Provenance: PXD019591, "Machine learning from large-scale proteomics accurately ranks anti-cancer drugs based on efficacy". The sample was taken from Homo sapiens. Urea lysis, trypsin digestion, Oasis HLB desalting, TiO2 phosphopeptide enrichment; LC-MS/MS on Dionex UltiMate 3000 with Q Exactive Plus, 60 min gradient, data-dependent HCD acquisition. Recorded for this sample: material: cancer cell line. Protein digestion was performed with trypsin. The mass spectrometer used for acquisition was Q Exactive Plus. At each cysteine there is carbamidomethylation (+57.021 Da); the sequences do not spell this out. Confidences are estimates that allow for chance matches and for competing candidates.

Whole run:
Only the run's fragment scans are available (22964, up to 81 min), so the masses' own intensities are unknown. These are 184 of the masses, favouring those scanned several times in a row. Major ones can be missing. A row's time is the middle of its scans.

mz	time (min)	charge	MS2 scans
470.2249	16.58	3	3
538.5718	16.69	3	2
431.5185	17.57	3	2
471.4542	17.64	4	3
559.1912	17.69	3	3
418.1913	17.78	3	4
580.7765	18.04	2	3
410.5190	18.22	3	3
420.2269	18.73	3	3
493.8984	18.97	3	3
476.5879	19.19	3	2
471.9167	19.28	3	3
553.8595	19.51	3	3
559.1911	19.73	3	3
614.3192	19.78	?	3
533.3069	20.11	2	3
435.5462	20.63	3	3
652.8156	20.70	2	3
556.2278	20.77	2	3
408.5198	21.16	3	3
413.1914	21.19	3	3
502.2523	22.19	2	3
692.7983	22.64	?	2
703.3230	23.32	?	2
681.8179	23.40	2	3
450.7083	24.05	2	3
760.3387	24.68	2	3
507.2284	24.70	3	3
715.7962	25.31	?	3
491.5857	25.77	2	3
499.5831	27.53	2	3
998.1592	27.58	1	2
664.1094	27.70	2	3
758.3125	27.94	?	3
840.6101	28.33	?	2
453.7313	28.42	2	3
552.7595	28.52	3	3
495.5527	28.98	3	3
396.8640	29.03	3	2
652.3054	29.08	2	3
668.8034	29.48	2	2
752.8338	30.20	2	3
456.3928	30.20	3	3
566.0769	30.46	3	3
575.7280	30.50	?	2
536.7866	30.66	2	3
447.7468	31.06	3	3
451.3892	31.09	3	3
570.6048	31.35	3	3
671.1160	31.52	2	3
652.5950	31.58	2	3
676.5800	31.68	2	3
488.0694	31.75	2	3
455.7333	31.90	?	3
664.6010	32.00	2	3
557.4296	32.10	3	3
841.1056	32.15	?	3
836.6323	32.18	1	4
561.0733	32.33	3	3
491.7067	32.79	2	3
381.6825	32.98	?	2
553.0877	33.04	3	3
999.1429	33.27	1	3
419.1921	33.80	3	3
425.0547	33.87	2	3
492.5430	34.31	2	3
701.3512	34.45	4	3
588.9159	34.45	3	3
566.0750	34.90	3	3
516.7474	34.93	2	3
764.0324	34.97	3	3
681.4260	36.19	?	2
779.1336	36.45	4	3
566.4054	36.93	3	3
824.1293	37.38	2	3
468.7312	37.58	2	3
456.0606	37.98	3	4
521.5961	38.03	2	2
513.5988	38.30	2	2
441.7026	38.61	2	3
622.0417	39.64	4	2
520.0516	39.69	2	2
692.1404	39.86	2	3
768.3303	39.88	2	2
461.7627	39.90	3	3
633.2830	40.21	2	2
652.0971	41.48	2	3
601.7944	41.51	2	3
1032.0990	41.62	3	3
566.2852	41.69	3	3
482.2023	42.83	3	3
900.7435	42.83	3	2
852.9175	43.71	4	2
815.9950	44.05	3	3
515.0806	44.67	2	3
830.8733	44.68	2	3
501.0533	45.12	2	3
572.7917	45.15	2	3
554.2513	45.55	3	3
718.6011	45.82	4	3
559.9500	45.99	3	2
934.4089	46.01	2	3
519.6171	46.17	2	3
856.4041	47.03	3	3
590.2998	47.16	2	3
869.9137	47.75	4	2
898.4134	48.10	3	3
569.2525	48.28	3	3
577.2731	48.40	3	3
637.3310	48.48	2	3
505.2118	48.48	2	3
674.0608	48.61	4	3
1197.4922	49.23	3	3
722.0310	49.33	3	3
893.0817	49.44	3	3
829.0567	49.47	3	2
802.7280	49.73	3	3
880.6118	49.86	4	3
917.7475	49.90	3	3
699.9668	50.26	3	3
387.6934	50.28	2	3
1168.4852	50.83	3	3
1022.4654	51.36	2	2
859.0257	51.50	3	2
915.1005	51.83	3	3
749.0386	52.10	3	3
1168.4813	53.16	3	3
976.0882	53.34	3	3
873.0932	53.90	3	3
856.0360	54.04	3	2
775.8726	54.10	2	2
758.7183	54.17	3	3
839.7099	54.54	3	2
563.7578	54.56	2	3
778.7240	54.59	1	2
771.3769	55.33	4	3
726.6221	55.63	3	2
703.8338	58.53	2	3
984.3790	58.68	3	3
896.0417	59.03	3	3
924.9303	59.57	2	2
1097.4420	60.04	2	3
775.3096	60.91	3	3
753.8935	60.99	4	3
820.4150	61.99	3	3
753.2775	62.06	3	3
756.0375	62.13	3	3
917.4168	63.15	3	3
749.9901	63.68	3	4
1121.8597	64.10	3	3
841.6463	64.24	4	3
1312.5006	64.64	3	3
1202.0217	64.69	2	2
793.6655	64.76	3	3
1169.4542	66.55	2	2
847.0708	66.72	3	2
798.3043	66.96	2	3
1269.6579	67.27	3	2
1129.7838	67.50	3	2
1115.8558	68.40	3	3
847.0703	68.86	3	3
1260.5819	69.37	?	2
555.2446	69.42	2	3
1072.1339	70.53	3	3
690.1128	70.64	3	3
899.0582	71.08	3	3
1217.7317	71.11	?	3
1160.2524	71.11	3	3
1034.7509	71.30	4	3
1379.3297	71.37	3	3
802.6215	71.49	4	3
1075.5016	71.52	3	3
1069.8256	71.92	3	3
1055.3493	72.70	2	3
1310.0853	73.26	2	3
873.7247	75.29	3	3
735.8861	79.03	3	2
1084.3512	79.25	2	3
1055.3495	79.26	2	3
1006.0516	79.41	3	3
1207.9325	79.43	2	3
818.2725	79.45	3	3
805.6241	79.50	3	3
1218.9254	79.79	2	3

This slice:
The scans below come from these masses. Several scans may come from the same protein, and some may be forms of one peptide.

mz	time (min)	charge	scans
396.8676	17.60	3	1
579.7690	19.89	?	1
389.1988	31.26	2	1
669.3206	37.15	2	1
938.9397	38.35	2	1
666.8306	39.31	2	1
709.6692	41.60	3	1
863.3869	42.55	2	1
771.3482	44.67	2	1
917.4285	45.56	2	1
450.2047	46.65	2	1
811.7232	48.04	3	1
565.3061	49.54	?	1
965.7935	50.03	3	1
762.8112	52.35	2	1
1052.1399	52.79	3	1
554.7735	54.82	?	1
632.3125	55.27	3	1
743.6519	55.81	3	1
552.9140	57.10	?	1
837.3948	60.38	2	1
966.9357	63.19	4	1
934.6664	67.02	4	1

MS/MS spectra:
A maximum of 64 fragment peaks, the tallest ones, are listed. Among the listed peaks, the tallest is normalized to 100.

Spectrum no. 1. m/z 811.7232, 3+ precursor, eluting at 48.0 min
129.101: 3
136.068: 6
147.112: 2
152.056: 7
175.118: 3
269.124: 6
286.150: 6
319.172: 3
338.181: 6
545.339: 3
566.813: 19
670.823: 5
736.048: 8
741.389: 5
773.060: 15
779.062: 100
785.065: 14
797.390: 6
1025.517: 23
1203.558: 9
Possible peptides:
- ERPSSAIYPSDSFRQS[Phospho]LLGSR, probability 65%
- ERPSSAIYPSDS[Phospho]FRQSLLGSR, probability 25%
These differ only in where the modification sits.
Source protein: Rho guanine nucleotide exchange factor 2 (ARHGEF2, Q92974)
Fragment matches, assuming the first: 175.118 -> y1; 269.124 -> b2-17; 286.150 -> b2; 319.172 -> y3; 545.339 -> y5; 566.813 -> y10-98^2+; 741.389 -> b7; 779.062 -> precursor-98^3+; 797.390 -> b14^2+; 1025.517 -> y19-98^2+; 1203.558 -> b11

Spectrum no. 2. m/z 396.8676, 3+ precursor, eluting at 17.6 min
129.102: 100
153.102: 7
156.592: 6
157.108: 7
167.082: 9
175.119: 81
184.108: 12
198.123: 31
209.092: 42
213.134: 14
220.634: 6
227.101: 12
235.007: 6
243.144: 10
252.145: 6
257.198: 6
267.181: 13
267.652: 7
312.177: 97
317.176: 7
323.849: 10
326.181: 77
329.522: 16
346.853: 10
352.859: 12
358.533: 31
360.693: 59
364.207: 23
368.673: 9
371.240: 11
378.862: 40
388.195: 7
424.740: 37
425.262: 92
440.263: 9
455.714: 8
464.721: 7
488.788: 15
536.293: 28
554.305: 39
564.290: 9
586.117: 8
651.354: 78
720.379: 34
Possible peptides:
- NKKS[Phospho]PEIHR, probability 99%
Source protein: Thyroid hormone receptor-associated protein 3 (THRAP3, Q9Y2W1)
Fragment matches: 156.592 -> y2^2+; 157.108 -> y1-18; 175.119 -> y1; 209.092 -> int PE-18; 213.134 -> y3^2+; 220.634 -> b4-98^2+; 227.101 -> int PE; 243.144 -> b2; 257.198 -> int KK; 312.177 -> y2; 317.176 -> y5-18^2+; 326.181 -> y5^2+; 360.693 -> y6-98^2+; 364.207 -> precursor-98^3+; 371.240 -> b3; 424.740 -> y7-98^2+; 425.262 -> y3; 440.263 -> b4-98; 464.721 -> y7-18^2+; 488.788 -> y8-98^2+; 536.293 -> y4-18; 554.305 -> y4; 651.354 -> y5; 720.379 -> y6-98

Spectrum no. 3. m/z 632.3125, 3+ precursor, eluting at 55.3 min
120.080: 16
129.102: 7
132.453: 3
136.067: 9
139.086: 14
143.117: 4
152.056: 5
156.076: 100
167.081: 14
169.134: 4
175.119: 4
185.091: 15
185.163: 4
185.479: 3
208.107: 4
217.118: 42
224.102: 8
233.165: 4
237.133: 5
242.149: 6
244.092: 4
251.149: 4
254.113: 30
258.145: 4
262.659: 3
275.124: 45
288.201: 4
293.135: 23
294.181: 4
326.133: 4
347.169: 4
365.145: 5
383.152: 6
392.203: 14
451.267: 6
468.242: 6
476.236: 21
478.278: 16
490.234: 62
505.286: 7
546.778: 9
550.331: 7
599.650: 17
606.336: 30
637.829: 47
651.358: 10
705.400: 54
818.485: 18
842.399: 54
Possible peptides:
- S[Phospho]PSELFAQHIVTIVHH, probability 75%
- SPS[Phospho]ELFAQHIVTIVHH, probability 25%
These differ only in where the modification sits.
Source protein: Thyroid hormone receptor-associated protein 3 (THRAP3, Q9Y2W1)
Fragment matches, assuming the first: 120.080 -> imm. F; 156.076 -> y1; 167.081 -> b2-98; 185.091 -> int PS; 237.133 -> int VH; 251.149 -> int HI; 254.113 -> b3-98; 275.124 -> y2-18; 293.135 -> y2; 347.169 -> int FAQ; 383.152 -> b4-98; 392.203 -> y3; 451.267 -> int HIVT; 478.278 -> y8^2+; 490.234 -> b9-98^2+; 505.286 -> y4; 546.778 -> b10-98^2+; 599.650 -> precursor-98^3+; 606.336 -> y5; 651.358 -> y11^2+; 705.400 -> y6; 818.485 -> y7; 842.399 -> b8-98

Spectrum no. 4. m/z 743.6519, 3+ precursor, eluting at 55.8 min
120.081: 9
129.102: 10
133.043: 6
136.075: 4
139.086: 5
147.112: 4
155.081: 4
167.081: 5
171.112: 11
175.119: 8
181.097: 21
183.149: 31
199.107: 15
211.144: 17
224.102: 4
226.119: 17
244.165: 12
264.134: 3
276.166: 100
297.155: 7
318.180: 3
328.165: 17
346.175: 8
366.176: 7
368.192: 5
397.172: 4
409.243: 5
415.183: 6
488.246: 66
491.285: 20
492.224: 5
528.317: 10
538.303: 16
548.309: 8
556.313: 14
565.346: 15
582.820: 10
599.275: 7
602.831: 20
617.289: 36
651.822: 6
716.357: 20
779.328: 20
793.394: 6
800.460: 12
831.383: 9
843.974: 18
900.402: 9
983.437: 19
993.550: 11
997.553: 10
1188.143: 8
Possible peptides:
- PLPTFPTSECTS[Phospho]DVEPDTR, probability 75%
- PLPTFPTS[Phospho]ECTSDVEPDTR, probability 10%
- PLPTFPTSECT[Phospho]SDVEPDTR, probability 5%
These differ only in where the modification sits.
Source protein: ATP-dependent RNA helicase DDX54 (DDX54, Q8TDD1)
Fragment matches, assuming the first: 120.081 -> imm. F; 133.043 -> imm. C(cam); 171.112 -> int PT-28; 175.119 -> y1; 181.097 -> int PT-18; 183.149 -> a2; 199.107 -> int PT; 211.144 -> b2; 276.166 -> y2; 328.165 -> int PTF-18; 346.175 -> int PTF; 409.243 -> b4; 415.183 -> int PTSE; 488.246 -> y4; 528.317 -> a5; 538.303 -> b5-18; 556.313 -> b5; 599.275 -> y5-18; 617.289 -> y5; 716.357 -> y6; 831.383 -> y7; 900.402 -> y8-98

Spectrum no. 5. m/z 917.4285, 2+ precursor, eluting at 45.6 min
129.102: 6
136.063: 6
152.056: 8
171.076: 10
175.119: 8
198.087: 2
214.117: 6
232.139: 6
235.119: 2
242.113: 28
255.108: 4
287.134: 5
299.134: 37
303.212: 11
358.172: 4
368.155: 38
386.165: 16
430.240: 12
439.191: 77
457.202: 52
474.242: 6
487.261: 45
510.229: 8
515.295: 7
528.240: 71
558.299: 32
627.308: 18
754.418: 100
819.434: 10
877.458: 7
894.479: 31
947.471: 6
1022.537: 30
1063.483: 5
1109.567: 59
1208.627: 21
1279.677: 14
Possible peptides:
- [Acetyl]-AGAGSAAVSGAGT[Phospho]PVAGPTGR, probability 99%
Source protein: SNARE-associated protein Snapin (SNAPIN, O95295)
Fragment matches: 171.076 -> b2; 175.119 -> y1; 214.117 -> a3; 232.139 -> y2; 242.113 -> b3; 287.134 -> int AGSA; 299.134 -> b4; 358.172 -> a5; 368.155 -> b5-18; 386.165 -> b5; 430.240 -> y4; 439.191 -> b6-18; 457.202 -> b6; 487.261 -> y5; 510.229 -> b7-18; 528.240 -> b7; 558.299 -> y6; 627.308 -> b8; 754.418 -> y8; 894.479 -> y10-98; 1022.537 -> y12-98; 1063.483 -> y11; 1109.567 -> y13-98; 1208.627 -> y14-98; 1279.677 -> y15-98

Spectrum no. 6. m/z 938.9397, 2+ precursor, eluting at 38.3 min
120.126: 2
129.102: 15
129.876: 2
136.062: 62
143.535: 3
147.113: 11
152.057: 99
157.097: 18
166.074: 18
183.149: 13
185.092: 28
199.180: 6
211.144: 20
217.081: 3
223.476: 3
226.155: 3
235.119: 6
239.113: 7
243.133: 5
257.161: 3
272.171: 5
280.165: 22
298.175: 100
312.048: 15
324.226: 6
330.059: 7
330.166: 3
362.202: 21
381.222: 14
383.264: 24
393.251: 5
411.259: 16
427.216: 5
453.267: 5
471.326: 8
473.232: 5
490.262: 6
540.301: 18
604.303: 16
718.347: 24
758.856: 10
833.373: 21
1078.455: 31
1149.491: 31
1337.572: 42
Possible peptides:
- SPLIESTANMDNNQSQK, probability 99%
Source protein: Protein phosphatase 1 regulatory subunit 12A (PPP1R12A, O14974)
Fragment matches: 129.102 -> y1-18; 147.113 -> y1; 157.097 -> a2; 183.149 -> int PL-28; 185.092 -> b2; 211.144 -> int PL; 217.081 -> int ES; 243.133 -> int IE; 257.161 -> y2-18; 280.165 -> b3-18; 298.175 -> b3; 324.226 -> int PLI; 330.166 -> int IES; 362.202 -> y3; 383.264 -> a4; 393.251 -> b4-18; 411.259 -> b4; 453.267 -> int PLIE; 473.232 -> y4-17; 490.262 -> y4; 540.301 -> b5; 604.303 -> y5; 718.347 -> y6; 833.373 -> y7; 1078.455 -> y9; 1149.491 -> y10; 1337.572 -> y12

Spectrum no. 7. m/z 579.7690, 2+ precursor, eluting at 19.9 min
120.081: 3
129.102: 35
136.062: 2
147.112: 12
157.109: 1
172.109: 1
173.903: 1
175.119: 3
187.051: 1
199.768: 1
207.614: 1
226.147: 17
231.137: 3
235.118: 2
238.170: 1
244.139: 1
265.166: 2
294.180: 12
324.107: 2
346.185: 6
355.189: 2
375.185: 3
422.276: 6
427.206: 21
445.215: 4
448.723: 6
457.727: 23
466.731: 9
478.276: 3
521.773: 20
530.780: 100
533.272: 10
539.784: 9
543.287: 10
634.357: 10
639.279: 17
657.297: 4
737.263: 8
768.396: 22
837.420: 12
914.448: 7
Possible peptides:
- RSNS[Phospho]PDKFK, probability 85%
- RS[Phospho]NSPDKFK, probability 10%
These differ only in where the modification sits.
Source protein: Coiled-coil domain-containing protein 6 (CCDC6, Q16204)
Fragment matches, assuming the first: 120.081 -> imm. F; 129.102 -> y1-18; 147.112 -> y1; 244.139 -> b2; 294.180 -> y2; 422.276 -> y3; 427.206 -> b4-98; 457.727 -> b8-98^2+; 530.780 -> precursor-98^2+; 634.357 -> y5; 639.279 -> b6-98; 737.263 -> b6; 914.448 -> b8-98

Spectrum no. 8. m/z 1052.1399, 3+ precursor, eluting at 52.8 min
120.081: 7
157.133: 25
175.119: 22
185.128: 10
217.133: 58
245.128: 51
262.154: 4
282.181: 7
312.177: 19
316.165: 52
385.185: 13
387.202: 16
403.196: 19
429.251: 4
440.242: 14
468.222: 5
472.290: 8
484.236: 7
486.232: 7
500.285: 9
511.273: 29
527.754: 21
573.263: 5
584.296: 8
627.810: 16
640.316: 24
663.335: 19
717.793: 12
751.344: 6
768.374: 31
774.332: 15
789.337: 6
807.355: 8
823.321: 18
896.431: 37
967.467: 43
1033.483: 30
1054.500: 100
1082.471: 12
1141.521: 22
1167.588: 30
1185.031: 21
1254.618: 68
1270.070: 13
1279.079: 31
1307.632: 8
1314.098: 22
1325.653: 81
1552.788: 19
Possible peptides:
- ALPFASTSSEGSNS[Phospho]ADNIASLSAQQEAQHR, probability 50%
- ALPFASTSSEGS[Phospho]NSADNIASLSAQQEAQHR, probability 45%
These differ only in where the modification sits.
Source protein: NHS-like protein 2 (NHSL2, Q5HYW2)
Fragment matches, assuming the first: 120.081 -> imm. F; 157.133 -> a2; 175.119 -> y1; 185.128 -> b2; 217.133 -> int PF-28; 245.128 -> int PF; 282.181 -> b3; 312.177 -> y2; 316.165 -> int PFA; 403.196 -> int PFAS; 429.251 -> b4; 472.290 -> a5; 484.236 -> y8^2+; 500.285 -> b5; 511.273 -> y4; 527.754 -> y9^2+; 584.296 -> y10^2+; 627.810 -> y11^2+; 640.316 -> y5; 663.335 -> y12^2+; 751.344 -> y6-17; 768.374 -> y6; 896.431 -> y7; 967.467 -> y8; 1033.483 -> y20-98^2+; 1054.500 -> y9; 1082.471 -> y20^2+; 1141.521 -> y22-98^2+; 1167.588 -> y10; 1185.031 -> y23-98^2+; 1254.618 -> y11; 1279.079 -> y25-98^2+; 1307.632 -> y12-18; 1325.653 -> y12; 1552.788 -> y14

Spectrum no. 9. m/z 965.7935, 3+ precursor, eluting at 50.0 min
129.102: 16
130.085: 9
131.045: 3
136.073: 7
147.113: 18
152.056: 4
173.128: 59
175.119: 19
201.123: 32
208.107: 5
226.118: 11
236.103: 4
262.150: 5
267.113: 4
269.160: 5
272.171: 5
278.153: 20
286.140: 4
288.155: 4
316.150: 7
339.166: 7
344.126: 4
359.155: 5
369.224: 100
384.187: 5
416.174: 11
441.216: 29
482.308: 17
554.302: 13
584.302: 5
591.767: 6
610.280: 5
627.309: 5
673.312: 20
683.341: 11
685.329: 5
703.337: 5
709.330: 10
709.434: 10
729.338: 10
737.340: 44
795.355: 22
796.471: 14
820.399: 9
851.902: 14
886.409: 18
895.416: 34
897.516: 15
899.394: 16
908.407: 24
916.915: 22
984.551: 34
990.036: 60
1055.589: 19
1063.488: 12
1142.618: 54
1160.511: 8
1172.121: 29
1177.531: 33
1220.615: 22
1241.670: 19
Possible peptides:
- TVSS[Phospho]PPTS[Phospho]PRPGSAATVSASTSNIIPPR, probability 90%
Source protein: Signal recognition particle subunit SRP72 (SRP72, O76094)
Fragment matches: 173.128 -> a2; 175.119 -> y1; 201.123 -> b2; 272.171 -> y2; 288.155 -> b3; 369.224 -> y3; 384.187 -> int PGSAA; 482.308 -> y4; 709.434 -> y6; 796.471 -> y7; 897.516 -> y8; 984.551 -> y9; 990.036 -> y20^2+; 1055.589 -> y10; 1142.618 -> y11; 1172.121 -> y24-98^2+

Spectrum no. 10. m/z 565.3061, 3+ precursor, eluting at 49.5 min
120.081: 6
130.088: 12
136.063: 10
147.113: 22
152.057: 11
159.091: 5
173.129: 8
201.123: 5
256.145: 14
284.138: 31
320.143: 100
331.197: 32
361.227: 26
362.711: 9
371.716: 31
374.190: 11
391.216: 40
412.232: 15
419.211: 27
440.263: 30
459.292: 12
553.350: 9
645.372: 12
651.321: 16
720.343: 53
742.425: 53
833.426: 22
Possible peptides:
- RTS[Phospho]IISLTPWKPSK, probability 65%
- RT[Phospho]SIISLTPWKPSK, probability 30%
These differ only in where the modification sits.
Source protein: Protein EVI2B (EVI2B, P34910)
Fragment matches, assuming the first: 130.088 -> y1-17; 147.113 -> y1; 159.091 -> imm. W; 173.129 -> int IS-28; 201.123 -> int IS; 256.145 -> int PW-28; 284.138 -> int PW; 331.197 -> y3; 362.711 -> y6-18^2+; 371.716 -> y6^2+; 412.232 -> int PWK; 440.263 -> b4-98; 459.292 -> y4; 553.350 -> b5-98; 645.372 -> y5; 651.321 -> b5; 720.343 -> b6-18; 742.425 -> y6; 833.426 -> b7-18

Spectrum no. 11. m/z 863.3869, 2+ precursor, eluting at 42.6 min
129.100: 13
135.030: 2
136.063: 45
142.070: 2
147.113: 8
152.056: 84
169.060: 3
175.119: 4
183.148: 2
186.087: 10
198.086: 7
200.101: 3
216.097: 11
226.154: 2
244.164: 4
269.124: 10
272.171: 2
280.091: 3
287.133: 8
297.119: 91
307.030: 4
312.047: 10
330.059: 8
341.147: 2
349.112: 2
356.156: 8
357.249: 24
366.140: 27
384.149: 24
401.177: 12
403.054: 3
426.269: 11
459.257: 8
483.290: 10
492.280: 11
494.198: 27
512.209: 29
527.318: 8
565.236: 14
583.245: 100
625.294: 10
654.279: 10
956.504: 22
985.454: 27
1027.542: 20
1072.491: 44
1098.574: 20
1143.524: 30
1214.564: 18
Possible peptides:
- [Gln->pyro-Glu]-QGQSQAASSSSVTS[Phospho]PIK, probability 95%
Source protein: Cyclin-T2 (CCNT2, O60583)
Fragment matches: 129.100 -> y1-18; 147.113 -> y1; 169.060 -> b2; 186.087 -> int GQ; 198.086 -> int QS-18; 200.101 -> int QA; 216.097 -> int QS; 269.124 -> a3; 280.091 -> b3-17; 287.133 -> int SQA; 297.119 -> b3; 356.156 -> a4; 357.249 -> y3; 366.140 -> b4-18; 384.149 -> b4; 401.177 -> int GQSQ; 426.269 -> y4-98; 494.198 -> b5-18; 512.209 -> b5; 527.318 -> y5-98; 565.236 -> b6-18; 583.245 -> b6; 625.294 -> y5; 654.279 -> b7; 985.454 -> y9; 1072.491 -> y10; 1143.524 -> y11; 1214.564 -> y12

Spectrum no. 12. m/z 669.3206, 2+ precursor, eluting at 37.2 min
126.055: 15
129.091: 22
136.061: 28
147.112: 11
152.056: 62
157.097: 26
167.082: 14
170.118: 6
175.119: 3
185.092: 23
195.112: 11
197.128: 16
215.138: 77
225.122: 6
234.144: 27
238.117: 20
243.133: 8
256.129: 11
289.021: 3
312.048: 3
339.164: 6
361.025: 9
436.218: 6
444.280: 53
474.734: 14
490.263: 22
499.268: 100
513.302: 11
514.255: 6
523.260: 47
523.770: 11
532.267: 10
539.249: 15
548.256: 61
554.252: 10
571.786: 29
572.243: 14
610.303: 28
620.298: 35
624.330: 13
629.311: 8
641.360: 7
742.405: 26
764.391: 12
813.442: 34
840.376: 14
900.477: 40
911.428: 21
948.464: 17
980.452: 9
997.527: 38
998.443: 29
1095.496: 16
Possible peptides:
- EIPSATQS[Phospho]PISK, probability 98%
Source protein: Myb-binding protein 1A (MYBBP1A, Q9BQG0)
Fragment matches: 147.112 -> y1; 157.097 -> int PS-28; 167.082 -> int PS-18; 185.092 -> int PS; 215.138 -> a2; 225.122 -> b2-18; 234.144 -> y2; 238.117 -> int PSA-18; 243.133 -> b2; 256.129 -> int PSA; 444.280 -> y4; 499.268 -> y10-98^2+; 513.302 -> y5-98; 539.249 -> y10-18^2+; 548.256 -> y10^2+; 641.360 -> y6-98; 742.405 -> y7-98; 813.442 -> y8-98; 840.376 -> y7; 900.477 -> y9-98; 911.428 -> y8; 997.527 -> y10-98; 998.443 -> y9; 1095.496 -> y10

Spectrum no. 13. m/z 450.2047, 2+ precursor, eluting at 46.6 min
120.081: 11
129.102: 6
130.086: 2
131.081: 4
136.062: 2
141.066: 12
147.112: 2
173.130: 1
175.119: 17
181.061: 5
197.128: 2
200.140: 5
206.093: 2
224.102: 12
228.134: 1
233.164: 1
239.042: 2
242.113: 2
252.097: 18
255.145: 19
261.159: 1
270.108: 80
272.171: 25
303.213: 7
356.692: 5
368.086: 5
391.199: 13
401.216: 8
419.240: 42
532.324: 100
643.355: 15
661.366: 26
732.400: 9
Possible peptides:
- S[Phospho]AEIFPR, probability 99%
Source protein: ALK and LTK ligand 1 (ALKAL1, Q6UXT8)
Fragment matches: 120.081 -> imm. F; 141.066 -> b2-98; 175.119 -> y1; 233.164 -> int IF-28; 239.042 -> b2; 255.145 -> y2-17; 261.159 -> int IF; 270.108 -> b3-98; 272.171 -> y2; 368.086 -> b3; 401.216 -> precursor-98^2+; 419.240 -> y3; 532.324 -> y4; 643.355 -> y5-18; 661.366 -> y5; 732.400 -> y6

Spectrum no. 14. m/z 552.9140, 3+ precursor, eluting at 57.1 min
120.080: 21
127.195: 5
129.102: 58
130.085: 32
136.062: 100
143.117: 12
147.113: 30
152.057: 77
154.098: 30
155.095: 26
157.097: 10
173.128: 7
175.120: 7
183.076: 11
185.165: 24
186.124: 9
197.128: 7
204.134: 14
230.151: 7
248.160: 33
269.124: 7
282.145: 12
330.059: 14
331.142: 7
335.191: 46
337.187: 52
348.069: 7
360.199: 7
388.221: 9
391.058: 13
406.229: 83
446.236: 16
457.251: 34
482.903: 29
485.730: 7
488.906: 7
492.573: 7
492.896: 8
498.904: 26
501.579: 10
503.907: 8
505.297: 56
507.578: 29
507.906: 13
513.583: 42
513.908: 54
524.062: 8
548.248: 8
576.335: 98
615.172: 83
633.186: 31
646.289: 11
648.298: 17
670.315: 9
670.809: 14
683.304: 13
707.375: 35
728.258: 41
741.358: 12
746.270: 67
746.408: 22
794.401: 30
Possible peptides:
- KTGS[Phospho]Y[Phospho]GALAEITASK, probability 65%
- KT[Phospho]GS[Phospho]YGALAEITASK, probability 10%
- KT[Phospho]GSY[Phospho]GALAEITASK, probability 10%
These differ only in where the modification sits.
Source protein: Protein phosphatase 1 regulatory subunit 12A (PPP1R12A, O14974), if the peptide is right
Fragment matches, assuming the first: 129.102 -> y1-18; 130.085 -> y1-17; 147.113 -> y1; 230.151 -> b2; 360.199 -> y7^2+; 388.221 -> y4-18; 406.229 -> y4

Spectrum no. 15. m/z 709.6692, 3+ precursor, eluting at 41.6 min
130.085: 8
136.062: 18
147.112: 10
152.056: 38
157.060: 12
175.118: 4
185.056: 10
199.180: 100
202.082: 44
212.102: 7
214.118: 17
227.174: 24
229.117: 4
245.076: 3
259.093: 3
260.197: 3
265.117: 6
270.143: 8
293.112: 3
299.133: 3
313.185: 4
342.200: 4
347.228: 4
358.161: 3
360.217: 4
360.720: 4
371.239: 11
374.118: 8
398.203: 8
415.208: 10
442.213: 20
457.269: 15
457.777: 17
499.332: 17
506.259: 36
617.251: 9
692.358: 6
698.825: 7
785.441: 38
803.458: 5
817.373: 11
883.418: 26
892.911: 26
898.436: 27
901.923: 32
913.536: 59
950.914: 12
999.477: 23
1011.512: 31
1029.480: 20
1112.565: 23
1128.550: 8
Possible peptides:
- LIDSSGSASVLTHS[Phospho]SSGNSLK, probability 75%
- LIDSSGSASVLTHSS[Phospho]SGNSLK, probability 10%
- LIDSSGSASVLT[Phospho]HSSSGNSLK, probability 10%
- LIDSSGSASVLTHSSS[Phospho]GNSLK, probability 5%
These differ only in where the modification sits.
Source protein: Oxysterol-binding protein-related protein 9 (OSBPL9, Q96SU4)
Fragment matches, assuming the first: 130.085 -> y1-17; 147.112 -> y1; 199.180 -> a2; 227.174 -> b2; 260.197 -> y2; 342.200 -> b3; 347.228 -> y3; 692.358 -> y7; 698.825 -> y13^2+; 898.436 -> y9-98; 901.923 -> y19-98^2+; 950.914 -> y19^2+; 999.477 -> y10-98; 1112.565 -> y11-98

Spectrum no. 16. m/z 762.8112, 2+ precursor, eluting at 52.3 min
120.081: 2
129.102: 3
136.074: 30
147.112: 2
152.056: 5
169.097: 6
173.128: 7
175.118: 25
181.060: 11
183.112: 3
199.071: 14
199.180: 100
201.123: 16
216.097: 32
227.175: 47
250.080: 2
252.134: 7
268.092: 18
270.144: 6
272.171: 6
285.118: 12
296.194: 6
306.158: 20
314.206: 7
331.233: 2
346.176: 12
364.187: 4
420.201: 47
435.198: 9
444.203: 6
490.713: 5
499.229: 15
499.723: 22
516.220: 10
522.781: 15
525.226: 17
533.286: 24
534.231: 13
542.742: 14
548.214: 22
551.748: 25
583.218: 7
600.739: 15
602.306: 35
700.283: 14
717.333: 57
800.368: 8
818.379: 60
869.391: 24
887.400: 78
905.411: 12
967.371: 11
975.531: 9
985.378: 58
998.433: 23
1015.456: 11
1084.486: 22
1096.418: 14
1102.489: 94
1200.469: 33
Possible peptides:
- ILSQS[Phospho]TDS[Phospho]LNMR, probability 75%
- ILS[Phospho]QSTDS[Phospho]LNMR, probability 20%
These differ only in where the modification sits.
Source protein: Rho guanine nucleotide exchange factor 2 (ARHGEF2, Q92974)
Fragment matches, assuming the first: 173.128 -> int LS-28; 175.118 -> y1; 183.112 -> int LS-18; 199.180 -> a2; 201.123 -> int LS; 216.097 -> int SQ; 227.175 -> b2; 296.194 -> b3-18; 306.158 -> y2; 314.206 -> b3; 420.201 -> y3; 533.286 -> y4; 600.739 -> y10-98^2+; 602.306 -> y5-98; 700.283 -> y5; 717.333 -> y6-98; 818.379 -> y7-98; 985.378 -> y8-98; 1200.469 -> y10-98

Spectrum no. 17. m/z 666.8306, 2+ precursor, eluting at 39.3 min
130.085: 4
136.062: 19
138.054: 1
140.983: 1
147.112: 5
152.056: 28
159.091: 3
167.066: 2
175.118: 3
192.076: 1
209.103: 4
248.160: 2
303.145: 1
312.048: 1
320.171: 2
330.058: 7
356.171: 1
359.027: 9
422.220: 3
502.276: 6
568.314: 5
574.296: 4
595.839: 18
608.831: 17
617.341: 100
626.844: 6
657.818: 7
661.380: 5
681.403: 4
Possible peptides:
- YRLS[Phospho]PTLSSTK, probability 85%
Source protein: Microcephalin (MCPH1, Q8NEM0)
Fragment matches: 130.085 -> y1-17; 147.112 -> y1; 248.160 -> y2; 303.145 -> b2-17; 320.171 -> b2; 422.220 -> y4; 502.276 -> b4-98; 657.818 -> precursor-18^2+

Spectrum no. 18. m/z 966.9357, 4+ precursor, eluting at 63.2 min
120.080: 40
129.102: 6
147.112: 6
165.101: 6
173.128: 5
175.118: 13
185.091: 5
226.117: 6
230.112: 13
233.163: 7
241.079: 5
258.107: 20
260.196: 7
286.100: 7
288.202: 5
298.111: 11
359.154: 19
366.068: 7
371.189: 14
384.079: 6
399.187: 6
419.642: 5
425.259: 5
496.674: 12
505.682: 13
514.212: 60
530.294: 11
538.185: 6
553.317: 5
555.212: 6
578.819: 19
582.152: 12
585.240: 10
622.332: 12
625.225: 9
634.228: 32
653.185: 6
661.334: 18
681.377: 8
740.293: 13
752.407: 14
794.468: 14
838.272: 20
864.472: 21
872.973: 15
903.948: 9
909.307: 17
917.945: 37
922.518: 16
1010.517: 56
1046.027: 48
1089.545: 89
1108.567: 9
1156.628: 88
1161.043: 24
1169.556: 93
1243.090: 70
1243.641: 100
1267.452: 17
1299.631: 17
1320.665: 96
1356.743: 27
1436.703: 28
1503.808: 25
Possible peptides:
- NNS[Phospho]GEAGGAATQELFCSACDQLFLSPHQLQQHLR, probability 99%
Source protein: Zinc finger protein 574 (ZNF574, Q6ZN55)
Fragment matches: 120.080 -> imm. F; 175.118 -> y1; 185.091 -> int SP; 230.112 -> int TQ; 258.107 -> int QE; 288.202 -> y2; 298.111 -> b3-98; 359.154 -> int TQE; 371.189 -> int QEL; 425.259 -> y3; 530.294 -> y8^2+; 553.317 -> y4; 555.212 -> b6-98; 578.819 -> y9^2+; 582.152 -> b5; 622.332 -> y10^2+; 653.185 -> b6; 681.377 -> y5; 740.293 -> b9-98; 752.407 -> y12^2+; 838.272 -> b9; 864.472 -> y14-17^2+; 872.973 -> y14^2+; 909.307 -> b10; 922.518 -> y7; 1010.517 -> y16^2+; 1046.027 -> y17^2+; 1089.545 -> y18^2+; 1156.628 -> y9; 1161.043 -> y19-17^2+; 1169.556 -> y19^2+; 1243.090 -> y20^2+; 1267.452 -> b13; 1299.631 -> y21^2+; 1356.743 -> y11; 1503.808 -> y12

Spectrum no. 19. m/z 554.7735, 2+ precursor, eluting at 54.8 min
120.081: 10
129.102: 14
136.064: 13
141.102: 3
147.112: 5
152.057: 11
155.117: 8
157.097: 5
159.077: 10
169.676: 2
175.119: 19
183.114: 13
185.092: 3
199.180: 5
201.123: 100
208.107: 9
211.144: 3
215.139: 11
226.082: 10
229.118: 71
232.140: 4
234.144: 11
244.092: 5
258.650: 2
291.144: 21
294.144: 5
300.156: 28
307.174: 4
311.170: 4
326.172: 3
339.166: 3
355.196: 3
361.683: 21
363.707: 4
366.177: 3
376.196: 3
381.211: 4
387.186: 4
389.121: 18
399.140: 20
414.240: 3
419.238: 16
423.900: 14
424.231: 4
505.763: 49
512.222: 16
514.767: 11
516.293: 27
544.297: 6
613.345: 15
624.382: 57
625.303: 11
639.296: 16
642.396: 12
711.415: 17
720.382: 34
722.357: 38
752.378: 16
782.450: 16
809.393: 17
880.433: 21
Possible peptides:
- DLASPLIGRS[Phospho], probability 99%
Source protein: G2/mitotic-specific cyclin-B2 (CCNB2, O95067)
Fragment matches: 157.097 -> int SP-28; 159.077 -> int AS; 185.092 -> int SP; 201.123 -> a2; 211.144 -> int PL; 229.118 -> b2; 300.156 -> b3; 361.683 -> y6^2+; 387.186 -> b4; 399.140 -> y3; 414.240 -> y4-98; 512.222 -> y4; 624.382 -> y6-98; 625.303 -> y5; 711.415 -> y7-98; 722.357 -> y6; 782.450 -> y8-98; 809.393 -> y7; 880.433 -> y8

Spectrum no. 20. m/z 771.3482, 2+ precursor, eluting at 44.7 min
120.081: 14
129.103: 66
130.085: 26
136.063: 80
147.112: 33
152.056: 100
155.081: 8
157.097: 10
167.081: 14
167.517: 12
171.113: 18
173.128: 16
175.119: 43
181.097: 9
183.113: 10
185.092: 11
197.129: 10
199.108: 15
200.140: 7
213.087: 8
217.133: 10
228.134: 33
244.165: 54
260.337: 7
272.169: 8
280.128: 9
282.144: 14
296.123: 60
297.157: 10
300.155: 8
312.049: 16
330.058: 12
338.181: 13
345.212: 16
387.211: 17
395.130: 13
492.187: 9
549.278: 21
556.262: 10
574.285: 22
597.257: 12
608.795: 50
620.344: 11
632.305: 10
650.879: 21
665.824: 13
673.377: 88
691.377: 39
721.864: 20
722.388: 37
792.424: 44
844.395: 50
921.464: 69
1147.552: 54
Possible peptides:
- LNS[Phospho]PEETAFQTPK, probability 99%
Source protein: Nucleoporin NDC1 (NDC1, Q9BTX1)
Fragment matches: 120.081 -> imm. F; 129.103 -> y1-18; 130.085 -> y1-17; 147.112 -> y1; 171.113 -> int TP-28; 181.097 -> int TP-18; 199.108 -> int TP; 200.140 -> a2; 228.134 -> b2; 244.165 -> y2; 297.157 -> b3-98; 345.212 -> y3; 395.130 -> b3; 492.187 -> b4; 574.285 -> y10^2+; 608.795 -> y11-98^2+; 620.344 -> y5; 691.377 -> y6; 792.424 -> y7; 921.464 -> y8; 1147.552 -> y10

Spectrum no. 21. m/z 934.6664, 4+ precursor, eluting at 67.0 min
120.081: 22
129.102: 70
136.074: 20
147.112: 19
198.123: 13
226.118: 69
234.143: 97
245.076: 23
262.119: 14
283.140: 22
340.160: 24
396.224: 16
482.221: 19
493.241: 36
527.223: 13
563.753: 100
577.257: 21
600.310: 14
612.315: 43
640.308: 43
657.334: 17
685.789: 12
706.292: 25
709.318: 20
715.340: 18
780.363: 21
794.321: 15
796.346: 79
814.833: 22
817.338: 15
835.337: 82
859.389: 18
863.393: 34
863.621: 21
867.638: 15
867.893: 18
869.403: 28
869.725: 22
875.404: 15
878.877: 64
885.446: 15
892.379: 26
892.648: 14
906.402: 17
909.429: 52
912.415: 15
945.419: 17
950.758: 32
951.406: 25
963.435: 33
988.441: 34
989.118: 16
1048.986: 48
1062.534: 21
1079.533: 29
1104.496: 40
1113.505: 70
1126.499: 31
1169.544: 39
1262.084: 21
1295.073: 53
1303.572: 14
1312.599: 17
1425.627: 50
Possible peptides:
- LGPQNFIDETS[Phospho]DIENLLKEEEDYKEENNDSK, probability 75%
- LGPQNFIDET[Phospho]SDIENLLKEEEDYKEENNDSK, probability 20%
These differ only in where the modification sits.
Source protein: Ribosome biogenesis protein BMS1 homolog (BMS1, Q14692)
Fragment matches, assuming the first: 120.081 -> imm. F; 129.102 -> y1-18; 136.074 -> imm. Y; 147.112 -> y1; 198.123 -> int PQ-28; 226.118 -> int PQ; 234.143 -> y2; 245.076 -> int DE; 262.119 -> int NF; 283.140 -> int GPQ; 340.160 -> int PQN; 396.224 -> b4; 482.221 -> y8^2+; 493.241 -> b5-17; 563.753 -> y9^2+; 577.257 -> y5; 600.310 -> int PQNFI; 640.308 -> b6-17; 657.334 -> b6; 685.789 -> y11^2+; 706.292 -> y6; 715.340 -> int PQNFID; 780.363 -> y19^3+; 814.833 -> y13^2+; 817.338 -> y7-18; 835.337 -> y7; 878.877 -> y14^2+; 885.446 -> b8; 945.419 -> y8-18; 963.435 -> y8; 1048.986 -> y17^2+; 1104.496 -> y18-18^2+; 1113.505 -> y18^2+; 1126.499 -> y9; 1312.599 -> y22-98^2+

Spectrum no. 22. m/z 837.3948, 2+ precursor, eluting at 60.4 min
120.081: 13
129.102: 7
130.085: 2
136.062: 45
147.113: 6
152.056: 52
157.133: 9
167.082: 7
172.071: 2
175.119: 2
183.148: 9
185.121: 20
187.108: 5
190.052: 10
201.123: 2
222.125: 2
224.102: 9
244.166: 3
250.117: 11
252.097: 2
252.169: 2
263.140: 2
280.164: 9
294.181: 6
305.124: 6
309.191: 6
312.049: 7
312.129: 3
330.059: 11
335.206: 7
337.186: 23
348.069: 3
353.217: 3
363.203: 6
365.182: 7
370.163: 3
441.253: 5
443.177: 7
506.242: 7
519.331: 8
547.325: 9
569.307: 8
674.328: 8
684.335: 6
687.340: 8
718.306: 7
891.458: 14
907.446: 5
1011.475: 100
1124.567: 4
Possible peptides:
- LATS[Phospho]PIPTEDQFFK, probability 90%
- LAT[Phospho]SPIPTEDQFFK, probability 10%
These differ only in where the modification sits.
Source protein: Phosphatidate phosphatase LPIN2 (LPIN2, Q92539)
Fragment matches, assuming the first: 120.081 -> imm. F; 129.102 -> y1-18; 130.085 -> y1-17; 147.113 -> y1; 157.133 -> a2; 294.181 -> y2; 441.253 -> y3; 443.177 -> int PTED; 506.242 -> y8^2+; 569.307 -> y4; 684.335 -> y5; 718.306 -> int PTEDQF; 1011.475 -> y8; 1124.567 -> y9

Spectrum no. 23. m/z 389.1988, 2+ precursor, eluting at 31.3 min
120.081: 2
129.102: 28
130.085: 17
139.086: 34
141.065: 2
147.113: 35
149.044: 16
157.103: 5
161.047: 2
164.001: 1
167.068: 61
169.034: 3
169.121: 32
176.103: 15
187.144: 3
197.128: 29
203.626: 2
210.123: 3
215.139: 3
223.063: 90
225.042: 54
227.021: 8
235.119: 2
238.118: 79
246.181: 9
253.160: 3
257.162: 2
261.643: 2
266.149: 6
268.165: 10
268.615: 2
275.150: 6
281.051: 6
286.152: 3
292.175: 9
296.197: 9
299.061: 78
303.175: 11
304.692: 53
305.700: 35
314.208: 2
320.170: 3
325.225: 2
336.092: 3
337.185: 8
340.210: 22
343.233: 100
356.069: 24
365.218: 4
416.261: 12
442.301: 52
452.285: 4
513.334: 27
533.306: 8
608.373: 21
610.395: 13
Possible peptides:
- S[Phospho]PAVPVK, probability 99%
Source protein: Serine/arginine repetitive matrix protein 1 (SRRM1, Q8IYB3)
Fragment matches: 129.102 -> y1-18; 130.085 -> y1-17; 147.113 -> y1; 238.118 -> b3-98; 246.181 -> y2; 268.165 -> int PAV; 296.197 -> int VPV; 305.700 -> y6^2+; 325.225 -> y3-18; 336.092 -> b3; 337.185 -> b4-98; 340.210 -> precursor-98^2+; 343.233 -> y3; 365.218 -> int PAVP; 442.301 -> y4; 513.334 -> y5; 533.306 -> b6-98; 610.395 -> y6

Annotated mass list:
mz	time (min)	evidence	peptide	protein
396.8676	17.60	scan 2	NKKS[Phospho]PEIHR	THRAP3
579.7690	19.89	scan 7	RSNS[Phospho]PDKFK (site uncertain)	CCDC6
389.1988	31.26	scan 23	S[Phospho]PAVPVK	SRRM1
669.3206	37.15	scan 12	EIPSATQS[Phospho]PISK	MYBBP1A
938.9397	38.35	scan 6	SPLIESTANMDNNQSQK	PPP1R12A
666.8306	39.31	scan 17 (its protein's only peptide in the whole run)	YRLS[Phospho]PTLSSTK	MCPH1 (rests on one peptide)
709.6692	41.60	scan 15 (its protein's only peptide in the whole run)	LIDSSGSASVLTHS[Phospho]SSGNSLK (site uncertain)	OSBPL9 (rests on one peptide)
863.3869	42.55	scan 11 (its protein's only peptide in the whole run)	[Gln->pyro-Glu]-QGQSQAASSSSVTS[Phospho]PIK	CCNT2 (rests on one peptide)
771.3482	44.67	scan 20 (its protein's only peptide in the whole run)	LNS[Phospho]PEETAFQTPK	NDC1 (rests on one peptide)
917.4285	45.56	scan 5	[Acetyl]-AGAGSAAVSGAGT[Phospho]PVAGPTGR	SNAPIN
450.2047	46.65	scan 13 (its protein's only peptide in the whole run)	S[Phospho]AEIFPR	ALKAL1 (rests on one peptide)
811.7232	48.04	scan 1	ERPSSAIYPSDSFRQS[Phospho]LLGSR (site uncertain)	ARHGEF2
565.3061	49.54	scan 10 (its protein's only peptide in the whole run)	RTS[Phospho]IISLTPWKPSK (site uncertain)	EVI2B (rests on one peptide)
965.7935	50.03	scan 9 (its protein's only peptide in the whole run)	TVSS[Phospho]PPTS[Phospho]PRPGSAATVSASTSNIIPPR	SRP72 (rests on one peptide)
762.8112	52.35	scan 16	ILSQS[Phospho]TDS[Phospho]LNMR (site uncertain)	ARHGEF2
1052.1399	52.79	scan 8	ALPFASTSSEGSNS[Phospho]ADNIASLSAQQEAQHR (site uncertain)	NHSL2
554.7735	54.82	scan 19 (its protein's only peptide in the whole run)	DLASPLIGRS[Phospho]	CCNB2 (rests on one peptide)
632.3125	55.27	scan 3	S[Phospho]PSELFAQHIVTIVHH (site uncertain)	THRAP3
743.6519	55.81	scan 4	PLPTFPTSECTS[Phospho]DVEPDTR (site uncertain)	DDX54
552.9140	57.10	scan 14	KTGS[Phospho]Y[Phospho]GALAEITASK (uncertain)	PPP1R12A, if the peptide is right
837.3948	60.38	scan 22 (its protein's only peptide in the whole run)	LATS[Phospho]PIPTEDQFFK (site uncertain)	LPIN2 (rests on one peptide)
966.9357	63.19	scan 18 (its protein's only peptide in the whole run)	NNS[Phospho]GEAGGAATQELFCSACDQLFLSPHQLQQHLR	ZNF574 (rests on one peptide)
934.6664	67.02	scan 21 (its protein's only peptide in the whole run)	LGPQNFIDETS[Phospho]DIENLLKEEEDYKEENNDSK (site uncertain)	BMS1 (rests on one peptide)

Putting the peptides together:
- Scans 1 and 16: 2 peptides of Rho guanine nucleotide exchange factor 2 (ARHGEF2, Q92974). These scans cover residues 118-138 and 170-181 of its 986 residues.
- Scans 2 and 3: 2 peptides of Thyroid hormone receptor-associated protein 3 (THRAP3, Q9Y2W1). These scans cover residues 622-637 and 669-677 of its 955 residues.